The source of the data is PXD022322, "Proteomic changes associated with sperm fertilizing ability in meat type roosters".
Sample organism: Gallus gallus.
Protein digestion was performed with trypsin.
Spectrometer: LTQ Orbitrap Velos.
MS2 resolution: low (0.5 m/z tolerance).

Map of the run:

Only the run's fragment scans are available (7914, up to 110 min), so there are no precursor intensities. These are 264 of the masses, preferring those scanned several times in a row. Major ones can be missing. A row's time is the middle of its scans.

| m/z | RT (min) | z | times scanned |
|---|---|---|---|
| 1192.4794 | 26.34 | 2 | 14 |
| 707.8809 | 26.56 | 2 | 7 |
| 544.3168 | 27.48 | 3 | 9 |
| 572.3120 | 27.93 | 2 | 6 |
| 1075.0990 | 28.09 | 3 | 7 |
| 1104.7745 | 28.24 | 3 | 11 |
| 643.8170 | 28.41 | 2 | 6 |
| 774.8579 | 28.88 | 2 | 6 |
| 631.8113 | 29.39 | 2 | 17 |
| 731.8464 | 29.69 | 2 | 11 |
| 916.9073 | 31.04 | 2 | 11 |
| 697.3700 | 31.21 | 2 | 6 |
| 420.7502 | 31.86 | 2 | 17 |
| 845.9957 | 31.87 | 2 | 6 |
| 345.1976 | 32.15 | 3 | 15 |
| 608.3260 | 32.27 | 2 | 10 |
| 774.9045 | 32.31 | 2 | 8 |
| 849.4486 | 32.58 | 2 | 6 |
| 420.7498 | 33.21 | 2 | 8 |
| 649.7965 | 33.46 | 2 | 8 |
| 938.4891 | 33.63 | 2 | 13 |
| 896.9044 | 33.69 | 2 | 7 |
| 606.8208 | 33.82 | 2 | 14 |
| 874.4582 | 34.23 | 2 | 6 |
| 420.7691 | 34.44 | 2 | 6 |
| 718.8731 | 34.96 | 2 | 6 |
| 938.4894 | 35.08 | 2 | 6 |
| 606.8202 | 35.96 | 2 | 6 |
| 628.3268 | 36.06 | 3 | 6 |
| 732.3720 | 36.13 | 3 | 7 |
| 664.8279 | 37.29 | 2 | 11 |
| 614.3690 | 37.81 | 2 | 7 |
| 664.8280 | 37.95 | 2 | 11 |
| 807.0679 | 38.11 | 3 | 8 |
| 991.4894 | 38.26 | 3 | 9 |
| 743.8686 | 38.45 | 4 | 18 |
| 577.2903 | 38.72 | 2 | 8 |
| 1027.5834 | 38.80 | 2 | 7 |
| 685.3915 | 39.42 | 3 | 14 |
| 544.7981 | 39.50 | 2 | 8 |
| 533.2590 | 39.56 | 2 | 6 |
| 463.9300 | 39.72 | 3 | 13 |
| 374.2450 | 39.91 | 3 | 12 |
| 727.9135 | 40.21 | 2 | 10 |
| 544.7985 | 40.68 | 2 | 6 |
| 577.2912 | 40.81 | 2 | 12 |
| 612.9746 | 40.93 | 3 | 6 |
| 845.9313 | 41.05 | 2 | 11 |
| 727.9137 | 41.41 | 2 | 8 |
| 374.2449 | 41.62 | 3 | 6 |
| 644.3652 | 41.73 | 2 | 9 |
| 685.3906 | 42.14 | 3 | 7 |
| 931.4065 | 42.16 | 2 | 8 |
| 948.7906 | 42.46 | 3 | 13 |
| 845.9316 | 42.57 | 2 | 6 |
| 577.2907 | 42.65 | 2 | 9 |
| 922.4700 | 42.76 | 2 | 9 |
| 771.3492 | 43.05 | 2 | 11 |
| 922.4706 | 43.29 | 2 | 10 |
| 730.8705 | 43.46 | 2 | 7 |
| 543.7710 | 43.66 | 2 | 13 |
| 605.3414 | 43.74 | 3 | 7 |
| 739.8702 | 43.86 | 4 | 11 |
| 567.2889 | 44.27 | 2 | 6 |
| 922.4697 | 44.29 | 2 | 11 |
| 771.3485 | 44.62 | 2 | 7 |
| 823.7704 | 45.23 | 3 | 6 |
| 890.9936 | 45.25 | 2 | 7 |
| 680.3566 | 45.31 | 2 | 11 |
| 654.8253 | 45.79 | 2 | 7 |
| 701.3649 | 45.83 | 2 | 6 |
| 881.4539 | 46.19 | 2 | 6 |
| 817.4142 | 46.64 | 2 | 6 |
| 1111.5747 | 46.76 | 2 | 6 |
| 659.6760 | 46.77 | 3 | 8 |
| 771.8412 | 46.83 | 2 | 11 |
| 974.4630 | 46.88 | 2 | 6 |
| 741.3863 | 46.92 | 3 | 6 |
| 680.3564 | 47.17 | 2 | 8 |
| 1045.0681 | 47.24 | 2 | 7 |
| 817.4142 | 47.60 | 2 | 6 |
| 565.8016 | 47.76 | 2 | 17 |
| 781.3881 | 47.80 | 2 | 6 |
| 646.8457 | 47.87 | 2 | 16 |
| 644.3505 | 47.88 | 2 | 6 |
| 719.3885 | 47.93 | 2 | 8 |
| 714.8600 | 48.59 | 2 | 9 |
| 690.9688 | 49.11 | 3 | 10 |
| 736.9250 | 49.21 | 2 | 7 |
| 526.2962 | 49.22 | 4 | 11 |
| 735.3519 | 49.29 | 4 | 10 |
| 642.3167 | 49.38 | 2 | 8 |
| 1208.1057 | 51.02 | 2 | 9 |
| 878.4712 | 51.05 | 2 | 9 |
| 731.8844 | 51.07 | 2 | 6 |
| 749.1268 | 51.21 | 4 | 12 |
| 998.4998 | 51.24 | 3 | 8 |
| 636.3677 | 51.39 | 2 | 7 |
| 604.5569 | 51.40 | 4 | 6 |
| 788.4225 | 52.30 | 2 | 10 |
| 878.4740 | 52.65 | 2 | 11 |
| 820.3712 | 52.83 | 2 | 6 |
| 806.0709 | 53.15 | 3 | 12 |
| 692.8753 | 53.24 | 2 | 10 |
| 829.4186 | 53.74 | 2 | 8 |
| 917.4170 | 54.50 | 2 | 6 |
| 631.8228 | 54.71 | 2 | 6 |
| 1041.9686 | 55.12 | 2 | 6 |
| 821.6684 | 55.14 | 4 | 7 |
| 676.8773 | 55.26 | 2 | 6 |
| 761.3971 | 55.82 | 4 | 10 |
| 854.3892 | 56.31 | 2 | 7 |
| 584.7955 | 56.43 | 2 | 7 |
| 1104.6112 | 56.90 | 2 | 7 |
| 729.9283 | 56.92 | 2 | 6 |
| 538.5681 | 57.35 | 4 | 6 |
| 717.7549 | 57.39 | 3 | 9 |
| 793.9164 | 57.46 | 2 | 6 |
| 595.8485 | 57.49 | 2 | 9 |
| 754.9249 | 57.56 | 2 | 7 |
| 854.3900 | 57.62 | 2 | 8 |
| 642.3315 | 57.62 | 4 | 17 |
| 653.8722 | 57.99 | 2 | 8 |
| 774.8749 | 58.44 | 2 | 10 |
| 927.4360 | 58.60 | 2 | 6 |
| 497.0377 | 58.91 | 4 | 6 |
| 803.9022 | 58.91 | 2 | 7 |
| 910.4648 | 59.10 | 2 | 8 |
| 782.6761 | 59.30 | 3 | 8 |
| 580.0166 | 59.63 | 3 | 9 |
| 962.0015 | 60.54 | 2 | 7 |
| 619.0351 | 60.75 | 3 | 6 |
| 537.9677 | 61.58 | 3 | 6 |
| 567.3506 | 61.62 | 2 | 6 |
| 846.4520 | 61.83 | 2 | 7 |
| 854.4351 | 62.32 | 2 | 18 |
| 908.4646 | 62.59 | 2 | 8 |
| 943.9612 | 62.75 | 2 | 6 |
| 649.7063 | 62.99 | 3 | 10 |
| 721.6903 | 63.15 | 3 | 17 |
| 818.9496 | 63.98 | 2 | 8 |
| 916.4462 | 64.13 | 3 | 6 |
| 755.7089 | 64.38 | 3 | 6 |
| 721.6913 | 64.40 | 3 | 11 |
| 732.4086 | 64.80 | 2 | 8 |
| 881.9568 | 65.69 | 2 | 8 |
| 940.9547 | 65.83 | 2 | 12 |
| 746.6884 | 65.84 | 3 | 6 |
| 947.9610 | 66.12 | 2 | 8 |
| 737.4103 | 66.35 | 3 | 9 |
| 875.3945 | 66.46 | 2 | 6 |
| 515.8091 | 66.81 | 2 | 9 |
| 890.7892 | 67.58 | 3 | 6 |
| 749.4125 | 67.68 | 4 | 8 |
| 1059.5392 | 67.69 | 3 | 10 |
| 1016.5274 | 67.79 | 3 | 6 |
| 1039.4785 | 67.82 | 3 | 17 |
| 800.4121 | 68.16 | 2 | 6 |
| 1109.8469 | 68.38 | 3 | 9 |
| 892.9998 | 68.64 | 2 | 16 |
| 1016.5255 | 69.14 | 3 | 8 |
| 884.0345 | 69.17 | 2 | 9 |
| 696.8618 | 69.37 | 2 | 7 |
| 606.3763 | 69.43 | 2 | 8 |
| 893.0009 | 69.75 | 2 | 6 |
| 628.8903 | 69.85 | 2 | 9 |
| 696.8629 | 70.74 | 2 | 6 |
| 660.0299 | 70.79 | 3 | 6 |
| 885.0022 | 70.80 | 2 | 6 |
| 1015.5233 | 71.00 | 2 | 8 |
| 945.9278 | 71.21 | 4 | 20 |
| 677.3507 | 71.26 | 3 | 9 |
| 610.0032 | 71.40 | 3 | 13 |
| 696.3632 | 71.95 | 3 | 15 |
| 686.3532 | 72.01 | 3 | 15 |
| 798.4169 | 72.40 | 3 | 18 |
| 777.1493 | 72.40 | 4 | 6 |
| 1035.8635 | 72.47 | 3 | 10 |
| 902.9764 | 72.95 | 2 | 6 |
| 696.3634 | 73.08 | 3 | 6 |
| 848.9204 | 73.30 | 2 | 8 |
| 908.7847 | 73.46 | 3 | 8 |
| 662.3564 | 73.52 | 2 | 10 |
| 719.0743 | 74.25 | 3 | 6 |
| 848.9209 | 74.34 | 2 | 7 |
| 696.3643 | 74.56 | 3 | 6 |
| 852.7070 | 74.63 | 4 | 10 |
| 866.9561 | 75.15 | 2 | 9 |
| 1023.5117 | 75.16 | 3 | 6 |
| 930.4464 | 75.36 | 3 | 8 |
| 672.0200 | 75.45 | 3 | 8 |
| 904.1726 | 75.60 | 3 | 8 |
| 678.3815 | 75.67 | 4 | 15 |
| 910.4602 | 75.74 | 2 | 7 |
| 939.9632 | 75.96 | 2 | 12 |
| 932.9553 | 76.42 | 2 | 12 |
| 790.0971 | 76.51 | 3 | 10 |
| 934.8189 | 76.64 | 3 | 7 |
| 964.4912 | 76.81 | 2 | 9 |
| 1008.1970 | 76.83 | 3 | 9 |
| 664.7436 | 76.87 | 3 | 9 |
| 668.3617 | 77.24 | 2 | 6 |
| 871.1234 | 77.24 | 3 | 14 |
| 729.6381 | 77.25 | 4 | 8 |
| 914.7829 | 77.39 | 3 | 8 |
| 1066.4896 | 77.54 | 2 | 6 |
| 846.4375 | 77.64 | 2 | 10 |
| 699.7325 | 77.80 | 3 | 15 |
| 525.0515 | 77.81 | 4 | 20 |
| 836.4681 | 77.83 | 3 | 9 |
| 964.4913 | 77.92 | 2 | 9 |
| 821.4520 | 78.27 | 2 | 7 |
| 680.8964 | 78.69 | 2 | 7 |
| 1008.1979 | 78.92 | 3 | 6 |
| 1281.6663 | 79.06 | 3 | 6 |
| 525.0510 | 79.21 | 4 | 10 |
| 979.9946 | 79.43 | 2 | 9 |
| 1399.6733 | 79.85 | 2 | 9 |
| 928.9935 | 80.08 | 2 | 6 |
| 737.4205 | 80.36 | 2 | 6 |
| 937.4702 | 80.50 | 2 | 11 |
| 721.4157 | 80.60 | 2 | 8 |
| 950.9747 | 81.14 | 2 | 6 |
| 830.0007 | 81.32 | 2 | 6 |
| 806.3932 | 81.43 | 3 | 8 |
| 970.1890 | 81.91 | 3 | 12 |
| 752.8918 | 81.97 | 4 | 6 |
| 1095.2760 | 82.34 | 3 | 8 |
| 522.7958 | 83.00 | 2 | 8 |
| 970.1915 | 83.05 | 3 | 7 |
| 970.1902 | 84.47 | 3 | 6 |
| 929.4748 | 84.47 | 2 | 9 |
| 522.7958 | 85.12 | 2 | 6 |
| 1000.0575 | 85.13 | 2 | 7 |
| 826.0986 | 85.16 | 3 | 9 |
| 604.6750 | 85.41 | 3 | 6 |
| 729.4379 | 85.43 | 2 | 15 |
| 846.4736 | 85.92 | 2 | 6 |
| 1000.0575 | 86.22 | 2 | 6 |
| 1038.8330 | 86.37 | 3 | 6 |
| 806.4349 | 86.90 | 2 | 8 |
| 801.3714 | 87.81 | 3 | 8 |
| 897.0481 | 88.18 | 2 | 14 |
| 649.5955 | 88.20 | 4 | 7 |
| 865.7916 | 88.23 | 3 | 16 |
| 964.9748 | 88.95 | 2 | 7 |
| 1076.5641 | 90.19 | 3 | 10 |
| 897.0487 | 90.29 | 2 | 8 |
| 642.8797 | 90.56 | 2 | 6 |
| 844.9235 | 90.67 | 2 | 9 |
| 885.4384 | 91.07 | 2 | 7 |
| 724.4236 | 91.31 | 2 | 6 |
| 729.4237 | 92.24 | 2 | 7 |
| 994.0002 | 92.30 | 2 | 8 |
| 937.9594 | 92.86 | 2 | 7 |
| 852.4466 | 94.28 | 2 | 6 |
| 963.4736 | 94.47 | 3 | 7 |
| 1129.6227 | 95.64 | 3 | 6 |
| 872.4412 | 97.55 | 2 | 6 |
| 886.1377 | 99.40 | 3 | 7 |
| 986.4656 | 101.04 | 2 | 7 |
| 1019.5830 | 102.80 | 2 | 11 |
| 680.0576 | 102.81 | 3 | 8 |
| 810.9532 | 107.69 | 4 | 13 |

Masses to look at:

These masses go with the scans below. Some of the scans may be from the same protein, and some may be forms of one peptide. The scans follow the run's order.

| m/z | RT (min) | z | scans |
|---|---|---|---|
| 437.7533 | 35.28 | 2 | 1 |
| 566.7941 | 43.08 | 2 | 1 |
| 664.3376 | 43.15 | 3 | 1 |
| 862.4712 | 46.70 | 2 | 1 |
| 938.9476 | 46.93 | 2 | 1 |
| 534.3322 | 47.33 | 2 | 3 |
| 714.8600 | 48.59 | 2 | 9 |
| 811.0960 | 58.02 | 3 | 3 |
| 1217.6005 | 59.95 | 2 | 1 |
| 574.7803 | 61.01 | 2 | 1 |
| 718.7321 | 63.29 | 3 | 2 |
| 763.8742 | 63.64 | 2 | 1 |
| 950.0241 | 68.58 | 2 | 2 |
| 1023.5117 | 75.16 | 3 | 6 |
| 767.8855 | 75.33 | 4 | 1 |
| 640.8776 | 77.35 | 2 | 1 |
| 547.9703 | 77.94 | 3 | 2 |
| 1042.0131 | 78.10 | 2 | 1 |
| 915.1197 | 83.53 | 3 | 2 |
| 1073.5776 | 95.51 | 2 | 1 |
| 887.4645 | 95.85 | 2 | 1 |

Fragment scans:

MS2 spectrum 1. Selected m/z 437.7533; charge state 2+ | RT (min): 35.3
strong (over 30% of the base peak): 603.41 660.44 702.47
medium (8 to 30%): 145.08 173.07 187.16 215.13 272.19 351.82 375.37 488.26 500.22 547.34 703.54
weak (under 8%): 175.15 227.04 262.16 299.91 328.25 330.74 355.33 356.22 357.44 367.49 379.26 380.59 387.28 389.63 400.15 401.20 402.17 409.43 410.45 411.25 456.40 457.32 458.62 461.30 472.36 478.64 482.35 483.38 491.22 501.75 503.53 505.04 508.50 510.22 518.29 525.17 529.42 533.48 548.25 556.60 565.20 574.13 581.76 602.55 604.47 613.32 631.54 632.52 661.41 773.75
Peak labels: 175.15 y1+ | 262.16 y2+ | 375.37 y3+ | 488.26 y4+ | 603.41 y5+ | 702.47 y6+ | 351.82 y6++ | 173.07 b2+ | 272.19 b3+ | 500.22 b5+ | 613.32 b6+ | 482.35 b5-H2O+ | 145.08 a2+ | 604.47 y5+ iso1 | 703.54 y6+ iso1
ID: TAVDIISR (99%)
Protein: Glycerol-3-phosphate dehydrogenase (GPD2, F1NCA2)

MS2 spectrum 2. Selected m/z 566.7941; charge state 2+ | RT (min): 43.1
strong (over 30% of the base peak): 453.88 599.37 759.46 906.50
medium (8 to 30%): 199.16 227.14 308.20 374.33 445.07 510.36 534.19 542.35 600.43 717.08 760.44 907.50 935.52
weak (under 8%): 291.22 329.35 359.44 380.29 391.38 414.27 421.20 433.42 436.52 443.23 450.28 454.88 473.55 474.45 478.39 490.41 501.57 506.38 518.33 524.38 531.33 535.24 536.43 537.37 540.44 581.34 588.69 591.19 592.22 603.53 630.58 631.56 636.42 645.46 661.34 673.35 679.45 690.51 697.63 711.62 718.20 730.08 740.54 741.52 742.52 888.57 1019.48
Peak labels: 291.22 y3+ | 542.35 y6+ | 599.37 y7+ | 759.46 y8+ | 906.50 y9+ | 453.88 y9++ | 1019.48 y10+ | 510.36 y10++ | 227.14 b2+ | 374.33 b3+ | 534.19 b4+ | 524.38 y6-H2O+ | 581.34 y7-H2O+ | 199.16 a2+ | 506.38 a4+ | 445.07 y5+ or y9-H2O++ | 535.24 b4+ iso1 | 600.43 y7+ iso1 | 760.44 y8+ iso1 | 907.50 y9+ iso1
ID: ILFC(cam)GPPGSGK (99%)
Protein: Adenylate kinase 8 (AK8, A0A8V1AJZ1)

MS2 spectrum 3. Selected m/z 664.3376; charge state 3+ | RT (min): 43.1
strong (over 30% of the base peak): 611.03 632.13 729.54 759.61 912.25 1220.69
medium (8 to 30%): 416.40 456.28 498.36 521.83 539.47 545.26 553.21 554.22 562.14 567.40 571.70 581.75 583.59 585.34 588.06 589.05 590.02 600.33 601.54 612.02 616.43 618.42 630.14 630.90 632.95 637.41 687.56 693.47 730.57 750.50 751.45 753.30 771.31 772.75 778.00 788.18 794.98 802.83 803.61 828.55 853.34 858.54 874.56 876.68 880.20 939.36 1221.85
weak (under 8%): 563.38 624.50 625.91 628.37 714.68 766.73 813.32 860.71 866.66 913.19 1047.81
Peak labels: 416.40 y4+ | 545.26 y5+ | 729.54 y7+ | 858.54 y8+ | 1220.69 y12+ | 611.03 y12++ | 759.61 y15++ | 876.68 y17++ | 912.25 y18++ | 771.31 b8+ | 567.40 b12++ | 456.28 b5-H2O+ | 553.21 b6-H2O+ or y11-H2O++ | 632.13 b13++ or y19+++ | 730.57 y7+ iso1 | 1221.85 y12+ iso1
ID: PAAM(ox)SPTVPAGHEALEIAGR (99%)
Protein: Nuclear pore complex protein Nup155 (NUP155, F1NPS0)

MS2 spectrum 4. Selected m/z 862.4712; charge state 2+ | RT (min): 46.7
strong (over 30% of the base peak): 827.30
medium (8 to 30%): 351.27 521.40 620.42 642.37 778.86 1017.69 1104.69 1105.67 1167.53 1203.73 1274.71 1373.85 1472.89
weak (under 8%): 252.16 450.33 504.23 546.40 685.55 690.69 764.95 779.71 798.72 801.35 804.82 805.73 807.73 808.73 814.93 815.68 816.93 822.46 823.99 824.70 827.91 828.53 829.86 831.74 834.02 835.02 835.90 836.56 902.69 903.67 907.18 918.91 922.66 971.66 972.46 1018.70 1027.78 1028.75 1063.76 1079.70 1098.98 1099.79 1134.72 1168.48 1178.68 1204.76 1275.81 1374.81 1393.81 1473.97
Peak labels: 546.40 y6+ | 815.68 y9+ | 902.69 y10+ | 1017.69 y11+ | 1104.69 y12+ | 1203.73 y13+ | 1274.71 y14+ | 1373.85 y15+ | 1472.89 y16+ | 805.73 y17++ | 252.16 b2+ | 351.27 b3+ | 450.33 b4+ | 521.40 b5+ | 620.42 b6+ | 822.46 b8+ | 1079.70 b11+ | 1178.68 b12+ | 1018.70 y11+ iso1 | 1105.67 y12+ iso1 | 1204.76 y13+ iso1 | 1275.81 y14+ iso1 | 1473.97 y16+ iso1
ID: NHVVAVSDSGLVTIAGGK (99%)
Protein: Glycerol-3-phosphate dehydrogenase (GPD2, F1NCA2)

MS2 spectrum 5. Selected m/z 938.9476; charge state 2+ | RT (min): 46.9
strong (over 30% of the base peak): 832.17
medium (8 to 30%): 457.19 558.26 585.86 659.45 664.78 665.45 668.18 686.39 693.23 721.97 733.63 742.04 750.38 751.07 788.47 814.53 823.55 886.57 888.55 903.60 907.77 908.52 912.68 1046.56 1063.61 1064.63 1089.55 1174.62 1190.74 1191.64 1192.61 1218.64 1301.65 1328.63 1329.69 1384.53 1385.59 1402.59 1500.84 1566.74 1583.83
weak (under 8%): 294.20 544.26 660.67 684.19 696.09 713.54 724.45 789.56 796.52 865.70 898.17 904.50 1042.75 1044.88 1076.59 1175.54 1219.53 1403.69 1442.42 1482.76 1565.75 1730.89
Peak labels: 294.20 y2+ | 457.19 y3+ | 558.26 y4+ | 659.45 y5+ | 788.47 y6+ | 1063.61 y8+ | 1191.64 y9+ | 1328.63 y10+ | 721.97 y11++ | 750.38 y12++ | 832.17 y13++ | 888.55 y14++ | 686.39 b6+ | 814.53 b7+ | 1089.55 b9+ | 1218.64 b10+ | 1583.83 b13+ | 1730.89 b14+ | 1046.56 y8-NH3+ | 1174.62 y9-NH3+ | 1482.76 y12-NH3+ | 796.52 b7-H2O+ | 1301.65 b11-H2O+ | 1565.75 b13-H2O+ | 1566.74 b13-NH3+ | 789.56 y6+ iso1 | 1064.63 y8+ iso1 | 1175.54 y9-NH3+ iso1 | 1192.61 y9+ iso1 | 1219.53 b10+ iso1 | 1329.69 y10+ iso1
ID: TLYGNHQQFETTYFK (99%)
Protein: Acetyl-coenzyme A synthetase, cytoplasmic (ACSS2, A0A8V0ZV68)

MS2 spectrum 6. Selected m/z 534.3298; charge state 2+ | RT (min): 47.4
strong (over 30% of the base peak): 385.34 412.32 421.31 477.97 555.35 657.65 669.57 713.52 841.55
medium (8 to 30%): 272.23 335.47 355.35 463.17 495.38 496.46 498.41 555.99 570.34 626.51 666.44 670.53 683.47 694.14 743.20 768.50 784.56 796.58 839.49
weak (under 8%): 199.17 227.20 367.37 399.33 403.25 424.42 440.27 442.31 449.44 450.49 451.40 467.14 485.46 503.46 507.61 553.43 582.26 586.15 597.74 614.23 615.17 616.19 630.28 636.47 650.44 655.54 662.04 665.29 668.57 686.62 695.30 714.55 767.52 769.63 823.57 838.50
Peak labels: 272.23 y2+ | 385.34 y3+ | 498.41 y4+ | 555.35 y5+ | 626.51 y6+ | 713.52 y7+ | 841.55 y8+ | 421.31 y8++ | 477.97 y9++ | 227.20 b2+ | 355.35 b3+ | 442.31 b4+ | 570.34 b6+ | 683.47 b7+ | 796.58 b8+ | 367.37 y3-H2O+ | 823.57 y8-H2O+ | 424.42 b4-H2O+ | 495.38 b5-H2O+ | 553.43 b6-NH3+ | 666.44 b7-NH3+ | 199.17 a2+ | 714.55 y7+ iso1
ID: LLQSAGIIPR (99%)
Protein: Adenylate kinase 8 (AK8, A0A8V1AJZ1)

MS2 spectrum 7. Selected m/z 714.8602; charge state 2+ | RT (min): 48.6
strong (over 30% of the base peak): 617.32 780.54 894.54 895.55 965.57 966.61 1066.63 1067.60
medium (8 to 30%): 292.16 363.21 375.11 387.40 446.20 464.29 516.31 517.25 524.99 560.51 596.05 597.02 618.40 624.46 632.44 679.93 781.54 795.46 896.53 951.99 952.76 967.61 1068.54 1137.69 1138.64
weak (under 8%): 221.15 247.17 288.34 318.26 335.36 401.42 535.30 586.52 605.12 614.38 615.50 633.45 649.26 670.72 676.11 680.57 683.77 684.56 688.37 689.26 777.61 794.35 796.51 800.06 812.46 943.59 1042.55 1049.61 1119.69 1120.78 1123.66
Peak labels: 288.34 y2+ | 387.40 y3+ | 516.31 y4+ | 617.32 y5+ | 780.54 y6+ | 894.54 y7+ | 965.57 y8+ | 1066.63 y9+ | 1137.69 y10+ | 605.12 y11++ | 221.15 b2+ | 292.16 b3+ | 363.21 b4+ | 464.29 b5+ | 535.30 b6+ | 649.26 b7+ | 812.46 b8+ | 1042.55 b10+ | 1049.61 y9-NH3+ | 524.99 y9-H2O++ | 1119.69 y10-H2O+ | 560.51 y10-H2O++ | 596.05 y11-H2O++ | 624.46 y12-H2O++ | 446.20 b5-H2O+ | 517.25 b6-H2O+ | 794.35 b8-H2O+ | 795.46 b8-NH3+ | 1123.66 b11-H2O+ | 335.36 a4+ | 618.40 y5+ iso1 | 781.54 y6+ iso1 | 796.51 b8-NH3+ iso1 | 895.55 y7+ iso1 | 966.61 y8+ iso1 | 1067.60 y9+ iso1 | 1120.78 y10-H2O+ iso1 | 1138.64 y10+ iso1
ID: YGAATANYTEVLR (99%)
Protein: Glycerol-3-phosphate dehydrogenase (GPD2, F1NCA2)

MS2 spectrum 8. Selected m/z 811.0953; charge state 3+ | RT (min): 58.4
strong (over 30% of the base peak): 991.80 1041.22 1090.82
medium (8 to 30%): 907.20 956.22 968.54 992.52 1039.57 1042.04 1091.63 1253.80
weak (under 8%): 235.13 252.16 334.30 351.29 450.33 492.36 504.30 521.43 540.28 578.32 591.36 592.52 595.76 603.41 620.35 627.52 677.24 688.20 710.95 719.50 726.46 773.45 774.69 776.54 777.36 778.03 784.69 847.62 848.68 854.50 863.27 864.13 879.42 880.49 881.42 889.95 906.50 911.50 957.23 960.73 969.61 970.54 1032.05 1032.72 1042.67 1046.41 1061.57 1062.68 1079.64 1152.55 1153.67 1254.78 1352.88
Against scan 4, this peptide measures about 707.34 Da heavier. The peaks in common include that scan's b2+, b3+, b4+, b5+, b6+ and b11+. Shifted by that mass: that scan's y6+ to 1253.80 (y11+ here).
Peak labels: 726.46 y5+ | 854.50 y6+ | 911.50 y7+ | 968.54 y8+ | 1039.57 y9+ | 1152.55 y10+ | 1253.80 y11+ | 627.52 y11++ | 1352.88 y12+ | 906.50 y17++ | 956.22 y18++ | 991.80 y19++ | 1041.22 y20++ | 1090.82 y21++ | 252.16 b2+ | 351.29 b3+ | 450.33 b4+ | 521.43 b5+ | 620.35 b6+ | 1079.64 b11+ | 235.13 b2-NH3+ | 603.41 b6-NH3+ | 969.61 y8+ iso1 | 1153.67 y10+ iso1 | 1254.78 y11+ iso1
ID: NHVVAVSDSGLVTIAGGKWTTYR (99%)
Protein: Glycerol-3-phosphate dehydrogenase (GPD2, F1NCA2)

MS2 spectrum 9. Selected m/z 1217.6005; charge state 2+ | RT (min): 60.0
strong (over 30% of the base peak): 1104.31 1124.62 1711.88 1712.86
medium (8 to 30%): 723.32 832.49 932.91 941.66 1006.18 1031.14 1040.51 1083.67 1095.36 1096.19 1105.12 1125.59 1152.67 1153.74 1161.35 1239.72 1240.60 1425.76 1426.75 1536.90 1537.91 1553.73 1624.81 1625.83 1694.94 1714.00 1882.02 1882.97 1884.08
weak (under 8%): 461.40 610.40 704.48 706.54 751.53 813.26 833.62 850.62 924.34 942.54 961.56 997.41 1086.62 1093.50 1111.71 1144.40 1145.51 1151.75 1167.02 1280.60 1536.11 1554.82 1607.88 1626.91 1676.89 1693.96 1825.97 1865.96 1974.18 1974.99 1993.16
Peak labels: 461.40 y3+ | 704.48 y5+ | 832.49 y6+ | 961.56 y7+ | 1124.62 y8+ | 1239.72 y9+ | 1425.76 y10+ | 1553.73 y11+ | 1624.81 y12+ | 1711.88 y13+ | 1882.02 y15+ | 941.66 y15++ | 1006.18 y16++ | 1104.31 y18++ | 1161.35 y19++ | 610.40 b6+ | 723.32 b7+ | 1607.88 y12-NH3+ | 1693.96 y13-H2O+ | 706.54 b7-NH3+ | 833.62 y6+ iso1 | 1125.59 y8+ iso1 | 1240.60 y9+ iso1 | 1426.75 y10+ iso1 | 1554.82 y11+ iso1 | 1625.83 y12+ iso1 | 1712.86 y13+ iso1 | 1882.97 y15+ iso1
ID: INPVEGISAQWDYEKNEWKK (99%)
Protein: Cytochrome c oxidase subunit 4 (COX4I1, A0A8V0XW68)

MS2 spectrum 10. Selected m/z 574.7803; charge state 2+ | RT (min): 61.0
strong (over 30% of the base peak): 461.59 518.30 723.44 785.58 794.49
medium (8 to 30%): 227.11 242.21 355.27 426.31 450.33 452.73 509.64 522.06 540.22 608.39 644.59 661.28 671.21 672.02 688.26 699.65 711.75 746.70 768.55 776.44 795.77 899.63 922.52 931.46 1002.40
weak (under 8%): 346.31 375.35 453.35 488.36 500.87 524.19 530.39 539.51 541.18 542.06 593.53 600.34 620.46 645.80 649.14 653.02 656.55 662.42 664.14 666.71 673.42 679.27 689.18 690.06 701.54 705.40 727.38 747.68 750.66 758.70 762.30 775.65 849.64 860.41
Peak labels: 346.31 y4+ | 608.39 y6+ | 723.44 y7+ | 794.49 y8+ | 922.52 y9+ | 461.59 y9++ | 518.30 y10++ | 227.11 b2+ | 355.27 b3+ | 426.31 b4+ | 688.26 b6+ | 860.41 b8+ | 931.46 b9+ | 1002.40 b10+ | 705.40 y7-H2O+ | 776.44 y8-H2O+ | 689.18 b6+ iso1
ID: (ac)-ALQADFDGAAK (99%)
Protein: Acyl-CoA binding domain containing 7 (ACBD7, A0A8V0XGR1)

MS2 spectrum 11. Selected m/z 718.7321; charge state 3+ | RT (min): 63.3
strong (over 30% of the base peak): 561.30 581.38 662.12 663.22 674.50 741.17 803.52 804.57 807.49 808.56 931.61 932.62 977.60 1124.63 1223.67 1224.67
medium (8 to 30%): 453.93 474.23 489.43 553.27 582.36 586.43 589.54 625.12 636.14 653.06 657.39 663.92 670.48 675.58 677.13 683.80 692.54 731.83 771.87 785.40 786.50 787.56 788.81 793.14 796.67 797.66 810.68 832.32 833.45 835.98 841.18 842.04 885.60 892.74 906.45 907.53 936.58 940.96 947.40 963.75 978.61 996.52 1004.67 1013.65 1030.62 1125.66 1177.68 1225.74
Peak labels: 474.23 y4+ | 561.30 y5+ | 803.52 y7+ | 931.61 y8+ | 1030.62 y9+ | 1177.68 y10+ | 589.54 y10++ | 625.12 y11++ | 787.56 y14++ | 892.74 y16++ | 581.38 b5+ | 807.49 b7+ | 906.45 b8+ | 453.93 b8++ | 977.60 b9+ | 489.43 b9++ | 1124.63 b10+ | 1223.67 b11+ | 741.17 b13++ | 797.66 b14++ | 841.18 b15++ | 1004.67 b18++ | 657.39 y6-NH3+ | 785.40 y7-H2O+ | 674.50 y6+ or y12++ | 582.36 b5+ iso1 | 804.57 y7+ iso1 | 808.56 b7+ iso1 | 907.53 b8+ iso1 | 932.62 y8+ iso1 | 978.61 b9+ iso1 | 1125.66 b10+ iso1 | 1224.67 b11+ iso1
ID: RDVPLPEVAFVKELSAQQK (99%)
Protein: Cytochrome c oxidase subunit 4 (COX4I1, A0A8V0XW68)

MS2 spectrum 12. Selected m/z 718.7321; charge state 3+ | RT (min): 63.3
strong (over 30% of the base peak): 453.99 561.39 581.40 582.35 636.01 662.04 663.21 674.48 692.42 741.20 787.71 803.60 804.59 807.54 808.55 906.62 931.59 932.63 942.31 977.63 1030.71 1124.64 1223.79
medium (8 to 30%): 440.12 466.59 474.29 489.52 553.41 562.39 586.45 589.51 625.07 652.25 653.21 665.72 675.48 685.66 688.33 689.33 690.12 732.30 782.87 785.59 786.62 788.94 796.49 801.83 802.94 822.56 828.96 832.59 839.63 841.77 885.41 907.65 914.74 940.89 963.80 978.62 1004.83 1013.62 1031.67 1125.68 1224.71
The same precursor as scan 11 and at about the same time. Shared peaks include that scan's y4+, y5+, y7+, y8+, y9+, y10++, y11++ and y14++.
Peak labels: 474.29 y4+ | 561.39 y5+ | 674.48 y6+ | 803.60 y7+ | 931.59 y8+ | 466.59 y8++ | 1030.71 y9+ | 589.51 y10++ | 625.07 y11++ | 787.71 y14++ | 942.31 y17++ | 581.40 b5+ | 807.54 b7+ | 906.62 b8+ | 453.99 b8++ | 977.63 b9+ | 489.52 b9++ | 1124.64 b10+ | 1223.79 b11+ | 741.20 b13++ | 940.89 b17++ | 1004.83 b18++ | 1013.62 y9-NH3+ | 553.41 a5+ | 582.35 b5+ iso1 | 675.48 y6+ iso1 | 804.59 y7+ iso1 | 808.55 b7+ iso1 | 932.63 y8+ iso1 | 978.62 b9+ iso1 | 1031.67 y9+ iso1 | 1125.68 b10+ iso1 | 1224.71 b11+ iso1
ID: RDVPLPEVAFVKELSAQQK (99%)
Protein: Cytochrome c oxidase subunit 4 (COX4I1, A0A8V0XW68)

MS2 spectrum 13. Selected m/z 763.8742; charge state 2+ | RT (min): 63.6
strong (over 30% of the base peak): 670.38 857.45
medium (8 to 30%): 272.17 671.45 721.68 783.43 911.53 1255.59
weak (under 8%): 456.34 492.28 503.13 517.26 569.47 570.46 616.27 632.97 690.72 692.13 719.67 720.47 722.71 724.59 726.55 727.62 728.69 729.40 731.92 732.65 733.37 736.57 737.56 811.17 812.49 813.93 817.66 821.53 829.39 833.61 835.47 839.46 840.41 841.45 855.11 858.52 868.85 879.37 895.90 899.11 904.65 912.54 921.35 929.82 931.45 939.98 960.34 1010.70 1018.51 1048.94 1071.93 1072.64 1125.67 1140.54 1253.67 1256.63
Peak labels: 272.17 y2+ | 670.38 y5+ | 783.43 y6+ | 911.53 y7+ | 1125.67 y9+ | 1253.67 y10+ | 517.26 b4+ | 616.27 b5+ | 857.45 b7+ | 1140.54 b9+ | 1255.59 b10+ | 839.46 b7-H2O+ | 840.41 b7-NH3+ | 671.45 y5+ iso1 | 841.45 b7-NH3+ iso1 | 858.52 b7+ iso1 | 912.54 y7+ iso1 | 1256.63 b10+ iso1
ID: LC(cam)QDVQIPWDPR (99%)
Protein: Acetyl-coenzyme A synthetase, cytoplasmic (ACSS2, A0A8V0ZV68)

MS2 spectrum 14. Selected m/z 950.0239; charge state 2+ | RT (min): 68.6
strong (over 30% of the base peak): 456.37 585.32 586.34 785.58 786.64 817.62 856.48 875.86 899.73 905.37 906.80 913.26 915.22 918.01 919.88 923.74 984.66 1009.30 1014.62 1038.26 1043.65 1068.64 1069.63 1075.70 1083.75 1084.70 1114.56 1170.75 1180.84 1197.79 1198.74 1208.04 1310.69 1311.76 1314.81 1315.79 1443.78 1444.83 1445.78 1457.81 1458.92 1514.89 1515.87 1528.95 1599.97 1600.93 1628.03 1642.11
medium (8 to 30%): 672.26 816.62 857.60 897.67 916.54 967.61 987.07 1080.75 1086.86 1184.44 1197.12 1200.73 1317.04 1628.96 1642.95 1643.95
Peak labels: 456.37 y4+ | 585.32 y5+ | 785.58 y7+ | 856.48 y8+ | 984.66 y9+ | 1083.75 y10+ | 1197.79 y11+ | 1310.69 y12+ | 1457.81 y13+ | 1528.95 y14+ | 1642.11 y15+ | 899.73 y16++ | 816.62 b7+ | 1043.65 b9+ | 1114.56 b10+ | 1314.81 b12+ | 1443.78 b13+ | 1514.89 b14+ | 1628.03 b15+ | 967.61 y9-NH3+ | 897.67 b8-H2O+ | 586.34 y5+ iso1 | 786.64 y7+ iso1 | 857.60 y8+ iso1 | 1084.70 y10+ iso1 | 1311.76 y12+ iso1 | 1315.79 b12+ iso1 | 1444.83 b13+ iso1 | 1515.87 b14+ iso1 | 1628.96 b15+ iso1 | 1642.95 y15+ iso1
ID: TRLAFLNVQAAEEALPR (99%)
Protein: Glycerol-3-phosphate dehydrogenase (GPD2, F1NCA2)

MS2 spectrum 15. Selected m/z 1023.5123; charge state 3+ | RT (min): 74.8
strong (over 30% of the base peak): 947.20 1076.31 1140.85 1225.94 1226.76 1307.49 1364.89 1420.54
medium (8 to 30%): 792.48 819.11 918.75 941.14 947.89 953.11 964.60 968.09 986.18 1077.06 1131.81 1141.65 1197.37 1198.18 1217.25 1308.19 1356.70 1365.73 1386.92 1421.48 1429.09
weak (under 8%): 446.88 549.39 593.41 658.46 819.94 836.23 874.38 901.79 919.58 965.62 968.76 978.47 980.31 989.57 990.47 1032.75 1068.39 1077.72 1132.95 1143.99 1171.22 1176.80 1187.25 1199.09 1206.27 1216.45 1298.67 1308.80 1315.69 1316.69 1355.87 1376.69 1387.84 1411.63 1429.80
Peak labels: 593.41 y5+ | 792.48 y7+ | 964.60 y9+ | 1315.69 y12+ | 1386.92 y13+ | 819.11 y15++ | 918.75 y17++ | 968.09 y18++ | 1032.75 y19++ | 1076.31 y20++ | 1140.85 y21++ | 1197.37 y22++ | 1225.94 y23++ | 1307.49 y24++ | 1364.89 y25++ | 1429.09 y26++ | 953.11 y26+++ | 986.18 y27+++ | 1376.69 b25++ | 1131.81 y21-H2O++ | 965.62 y9+ iso1 | 1316.69 y12+ iso1 | 1387.84 y13+ iso1
ID: LVQDYGLESEVAQHLASTYGDKAFEVAK (99%)
Protein: Glycerol-3-phosphate dehydrogenase (GPD2, F1NCA2)

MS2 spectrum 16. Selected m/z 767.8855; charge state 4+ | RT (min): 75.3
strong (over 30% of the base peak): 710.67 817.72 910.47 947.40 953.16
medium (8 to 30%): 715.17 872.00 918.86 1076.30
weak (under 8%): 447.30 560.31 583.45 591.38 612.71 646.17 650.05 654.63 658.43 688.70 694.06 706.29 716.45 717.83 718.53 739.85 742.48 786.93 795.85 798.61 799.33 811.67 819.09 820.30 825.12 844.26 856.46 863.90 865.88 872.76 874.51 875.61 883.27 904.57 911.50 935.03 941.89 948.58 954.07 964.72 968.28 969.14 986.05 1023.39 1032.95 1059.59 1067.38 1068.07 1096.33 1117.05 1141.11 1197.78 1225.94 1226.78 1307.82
Same neutral mass as scan 15, in a different charge state and at about the same time. The peaks in common include scan 15's y9+, y15++, y17++, y18++, y20++, y23++, y26+++ and y27+++.
Peak labels: 964.72 y9+ | 694.06 y13++ | 819.09 y15++ | 883.27 y16++ | 918.86 y17++ | 968.28 y18++ | 1076.30 y20++ | 717.83 y20+++ | 798.61 y22+++ | 1225.94 y23++ | 817.72 y23+++ | 872.00 y24+++ | 910.47 y25+++ | 953.16 y26+++ | 986.05 y27+++
ID: LVQDYGLESEVAQHLASTYGDKAFEVAK (99%)
Protein: Glycerol-3-phosphate dehydrogenase (GPD2, F1NCA2)

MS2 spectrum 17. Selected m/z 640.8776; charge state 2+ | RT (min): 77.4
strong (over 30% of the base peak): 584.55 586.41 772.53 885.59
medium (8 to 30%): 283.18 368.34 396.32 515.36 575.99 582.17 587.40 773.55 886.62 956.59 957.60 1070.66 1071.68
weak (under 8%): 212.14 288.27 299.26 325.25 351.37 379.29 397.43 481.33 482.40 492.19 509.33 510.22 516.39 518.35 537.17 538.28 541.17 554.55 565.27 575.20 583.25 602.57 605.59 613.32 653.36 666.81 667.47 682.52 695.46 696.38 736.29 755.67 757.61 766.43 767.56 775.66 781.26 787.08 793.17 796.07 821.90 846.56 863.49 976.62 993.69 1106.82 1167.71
Peak labels: 288.27 y2+ | 515.36 y4+ | 586.41 y5+ | 772.53 y6+ | 885.59 y7+ | 956.59 y8+ | 1070.66 y9+ | 1167.71 y10+ | 584.55 y10++ | 325.25 b3+ | 396.32 b4+ | 509.33 b5+ | 695.46 b6+ | 766.43 b7+ | 993.69 b9+ | 1106.82 b10+ | 379.29 b4-NH3+ | 863.49 b8-NH3+ | 976.62 b9-NH3+ | 368.34 a4+ | 481.33 a5+ | 397.43 b4+ iso1 | 510.22 b5+ iso1 | 516.39 y4+ iso1 | 587.40 y5+ iso1 | 696.38 b6+ iso1 | 773.55 y6+ iso1 | 886.62 y7+ iso1 | 957.60 y8+ iso1 | 1071.68 y9+ iso1
ID: IPNALWANLIR (99%)
Protein: Adenylate kinase 8 (AK8, A0A8V1AJZ1)

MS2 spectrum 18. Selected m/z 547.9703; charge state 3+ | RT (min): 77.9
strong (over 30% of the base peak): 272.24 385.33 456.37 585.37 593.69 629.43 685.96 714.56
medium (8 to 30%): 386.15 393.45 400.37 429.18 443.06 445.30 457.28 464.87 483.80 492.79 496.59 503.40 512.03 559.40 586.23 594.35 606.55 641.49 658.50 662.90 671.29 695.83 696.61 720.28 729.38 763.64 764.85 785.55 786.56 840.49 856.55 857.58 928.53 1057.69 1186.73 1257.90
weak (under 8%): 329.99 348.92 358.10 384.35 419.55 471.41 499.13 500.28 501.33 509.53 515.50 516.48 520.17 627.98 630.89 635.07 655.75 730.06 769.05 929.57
Relative to scan 14, the neutral mass is about 257.14 Da lighter. Shared peaks include that scan's y4+, y5+, y7+ and y8+. Moved by the same mass: that scan's b7+ to 559.40 (b5+ here), b9+ to 786.56 (b7+ here), b10+ to 857.58 (b8+ here), b12+ to 1057.69 (b10+ here), b13+ to 1186.73 (b11+ here).
Peak labels: 272.24 y2+ | 385.33 y3+ | 456.37 y4+ | 585.37 y5+ | 714.56 y6+ | 785.55 y7+ | 393.45 y7++ | 856.55 y8+ | 492.79 y9++ | 729.38 y13++ | 764.85 y14++ | 445.30 b4+ | 559.40 b5+ | 658.50 b6+ | 786.56 b7+ | 857.58 b8+ | 928.53 b9+ | 464.87 b9++ | 1057.69 b10+ | 1186.73 b11+ | 593.69 b11++ | 629.43 b12++ | 685.96 b13++ | 384.35 y7-H2O++ | 483.80 y9-H2O++ | 641.49 b6-NH3+ | 840.49 b8-NH3+ | 429.18 b8++ or y8++ | 386.15 y3+ iso1 | 457.28 y4+ iso1 | 586.23 y5+ iso1 | 929.57 b9+ iso1
ID: LAFLNVQAAEEALPR (99%)
Protein: Glycerol-3-phosphate dehydrogenase (GPD2, F1NCA2)

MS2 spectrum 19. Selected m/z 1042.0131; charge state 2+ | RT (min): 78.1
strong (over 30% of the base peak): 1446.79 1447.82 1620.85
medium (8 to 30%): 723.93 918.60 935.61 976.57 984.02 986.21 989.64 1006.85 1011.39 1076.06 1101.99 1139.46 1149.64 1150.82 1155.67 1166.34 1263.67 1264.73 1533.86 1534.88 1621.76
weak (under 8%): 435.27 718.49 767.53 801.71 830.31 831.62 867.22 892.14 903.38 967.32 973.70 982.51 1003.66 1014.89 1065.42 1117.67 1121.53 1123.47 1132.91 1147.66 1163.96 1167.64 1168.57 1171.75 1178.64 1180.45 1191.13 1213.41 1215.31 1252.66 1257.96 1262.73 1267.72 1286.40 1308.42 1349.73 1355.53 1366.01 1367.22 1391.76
Peak labels: 718.49 y6+ | 831.62 y7+ | 918.60 y8+ | 989.64 y9+ | 1149.64 y10+ | 1262.73 y11+ | 1349.73 y12+ | 1446.79 y13+ | 723.93 y13++ | 1533.86 y14+ | 767.53 y14++ | 1620.85 y15+ | 1252.66 b12+ | 1147.66 b11-H2O+ | 435.27 a4+ | 1150.82 y10+ iso1 | 1447.82 y13+ iso1 | 1534.88 y14+ iso1 | 1621.76 y15+ iso1
ID: YDAISSPSLC(cam)ASLSEEILK (99%)
Protein: Dynein light chain Tctex-type 2 (TCTE3, A0A8V0XK74)

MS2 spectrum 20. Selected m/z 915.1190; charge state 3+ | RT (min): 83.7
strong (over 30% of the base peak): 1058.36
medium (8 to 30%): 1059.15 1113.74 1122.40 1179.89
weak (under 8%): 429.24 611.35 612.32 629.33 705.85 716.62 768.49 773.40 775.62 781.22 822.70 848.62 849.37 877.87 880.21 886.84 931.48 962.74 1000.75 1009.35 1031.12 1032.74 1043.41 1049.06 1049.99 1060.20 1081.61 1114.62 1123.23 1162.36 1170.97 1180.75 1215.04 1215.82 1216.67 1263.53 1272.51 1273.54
Peak labels: 1058.36 y18++ | 705.85 y18+++ | 1122.40 y19++ | 1179.89 y20++ | 1215.04 y21++ | 1272.51 y22++ | 848.62 y22+++ | 629.33 b6+
ID: SINADQPC(cam)VDVISQALTYVQTQHR (99%)
Protein: Adenylate kinase 8 (AK8, A0A8V1AJZ1)

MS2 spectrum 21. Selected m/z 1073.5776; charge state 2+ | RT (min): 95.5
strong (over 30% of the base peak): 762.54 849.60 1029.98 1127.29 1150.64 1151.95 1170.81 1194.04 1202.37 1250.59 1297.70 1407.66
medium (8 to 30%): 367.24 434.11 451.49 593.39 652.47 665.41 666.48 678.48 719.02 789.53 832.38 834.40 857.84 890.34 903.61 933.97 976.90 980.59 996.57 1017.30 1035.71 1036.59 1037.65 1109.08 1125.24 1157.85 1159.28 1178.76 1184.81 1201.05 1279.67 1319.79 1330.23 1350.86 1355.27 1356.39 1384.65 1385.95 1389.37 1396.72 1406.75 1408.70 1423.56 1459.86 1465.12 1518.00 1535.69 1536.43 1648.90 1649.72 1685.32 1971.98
Peak labels: 451.49 y3+ | 665.41 y5+ | 762.54 y6+ | 849.60 y7+ | 1035.71 y8+ | 1150.64 y9+ | 1279.67 y10+ | 1350.86 y11+ | 1407.66 y12+ | 1535.69 y13+ | 1648.90 y14+ | 996.57 b10+ | 1297.70 b12+ | 1384.65 b13+ | 1971.98 b18+ | 367.24 b4-H2O+ | 593.39 b6-H2O+ | 1408.70 y12+ iso1
ID: TIGLLLQGAEDWSPTLYIR (99%)
Protein: Glycerol-3-phosphate dehydrogenase (GPD2, F1NCA2)

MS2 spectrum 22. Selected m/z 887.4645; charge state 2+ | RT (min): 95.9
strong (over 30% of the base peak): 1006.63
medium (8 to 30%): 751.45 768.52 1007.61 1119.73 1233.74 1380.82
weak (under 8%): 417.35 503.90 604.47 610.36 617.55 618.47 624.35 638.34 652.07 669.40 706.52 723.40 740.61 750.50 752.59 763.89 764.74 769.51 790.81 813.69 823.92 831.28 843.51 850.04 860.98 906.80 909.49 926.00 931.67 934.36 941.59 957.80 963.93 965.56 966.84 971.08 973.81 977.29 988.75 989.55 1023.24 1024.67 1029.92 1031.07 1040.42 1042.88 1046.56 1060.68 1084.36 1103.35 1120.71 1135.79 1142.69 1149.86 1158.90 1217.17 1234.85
Peak labels: 417.35 y3+ | 909.49 y7+ | 1006.63 y8+ | 503.90 y8++ | 1119.73 y9+ | 1233.74 y10+ | 1380.82 y11+ | 768.52 b6+ | 989.55 y8-NH3+ | 638.34 b5-NH3+ | 750.50 b6-H2O+ | 751.45 b6-NH3+ | 752.59 b6-NH3+ iso1 | 769.51 b6+ iso1 | 1007.61 y8+ iso1 | 1120.71 y9+ iso1 | 1234.85 y10+ iso1
ID: VFFFNLPYESIIER (99%)
Protein: Adenylate kinase 8 (AK8, A0A8V1AJZ1)

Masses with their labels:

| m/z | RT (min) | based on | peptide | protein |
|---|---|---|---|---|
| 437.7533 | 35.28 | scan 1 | TAVDIISR | GPD2 |
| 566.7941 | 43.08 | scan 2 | ILFC(cam)GPPGSGK | AK8 |
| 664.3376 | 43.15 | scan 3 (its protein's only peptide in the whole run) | PAAM(ox)SPTVPAGHEALEIAGR | NUP155 (rests on one peptide) |
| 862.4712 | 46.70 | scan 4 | NHVVAVSDSGLVTIAGGK | GPD2 |
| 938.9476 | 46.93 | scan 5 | TLYGNHQQFETTYFK | ACSS2 |
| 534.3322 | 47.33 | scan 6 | LLQSAGIIPR | AK8 |
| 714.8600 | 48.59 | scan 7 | YGAATANYTEVLR | GPD2 |
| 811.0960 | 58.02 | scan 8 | NHVVAVSDSGLVTIAGGKWTTYR | GPD2 |
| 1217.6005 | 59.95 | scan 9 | INPVEGISAQWDYEKNEWKK | COX4I1 |
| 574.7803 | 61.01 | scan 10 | (ac)-ALQADFDGAAK | ACBD7 |
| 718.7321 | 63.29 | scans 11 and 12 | RDVPLPEVAFVKELSAQQK | COX4I1 |
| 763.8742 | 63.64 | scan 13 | LC(cam)QDVQIPWDPR | ACSS2 |
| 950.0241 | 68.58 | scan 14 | TRLAFLNVQAAEEALPR | GPD2 |
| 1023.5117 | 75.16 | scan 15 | LVQDYGLESEVAQHLASTYGDKAFEVAK | GPD2 |
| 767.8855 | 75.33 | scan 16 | LVQDYGLESEVAQHLASTYGDKAFEVAK | GPD2 |
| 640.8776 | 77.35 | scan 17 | IPNALWANLIR | AK8 |
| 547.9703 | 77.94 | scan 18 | LAFLNVQAAEEALPR | GPD2 |
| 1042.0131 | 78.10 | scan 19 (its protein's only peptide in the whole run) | YDAISSPSLC(cam)ASLSEEILK | TCTE3 (rests on one peptide) |
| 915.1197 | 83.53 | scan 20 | SINADQPC(cam)VDVISQALTYVQTQHR | AK8 |
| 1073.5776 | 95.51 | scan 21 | TIGLLLQGAEDWSPTLYIR | GPD2 |
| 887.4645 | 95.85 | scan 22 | VFFFNLPYESIIER | AK8 |

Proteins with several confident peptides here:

- Scans 1, 4, 7, 8, 14, 15, 16, 18 and 21: 8 peptides of Glycerol-3-phosphate dehydrogenase (GPD2, F1NCA2). These scans cover residues 239-251, 419-441, 464-510, 547-554 and 556-572 of its 727 residues.
- Scans 2, 6, 17, 20 and 22: 5 peptides of Adenylate kinase 8 (AK8, A0A8V1AJZ1). These scans cover residues 111-121, 148-157, 236-259, 268-278 and 372-385 of its 480 residues.
- Scans 5 and 13: 2 peptides of Acetyl-coenzyme A synthetase, cytoplasmic (ACSS2, A0A8V0ZV68). These scans cover residues 255-266 and 510-524 of its 683 residues.
- Scans 9, 11 and 12: 2 peptides of Cytochrome c oxidase subunit 4 (COX4I1, A0A8V0XW68). These scans cover residues 121-139 and 229-248 of its 248 residues.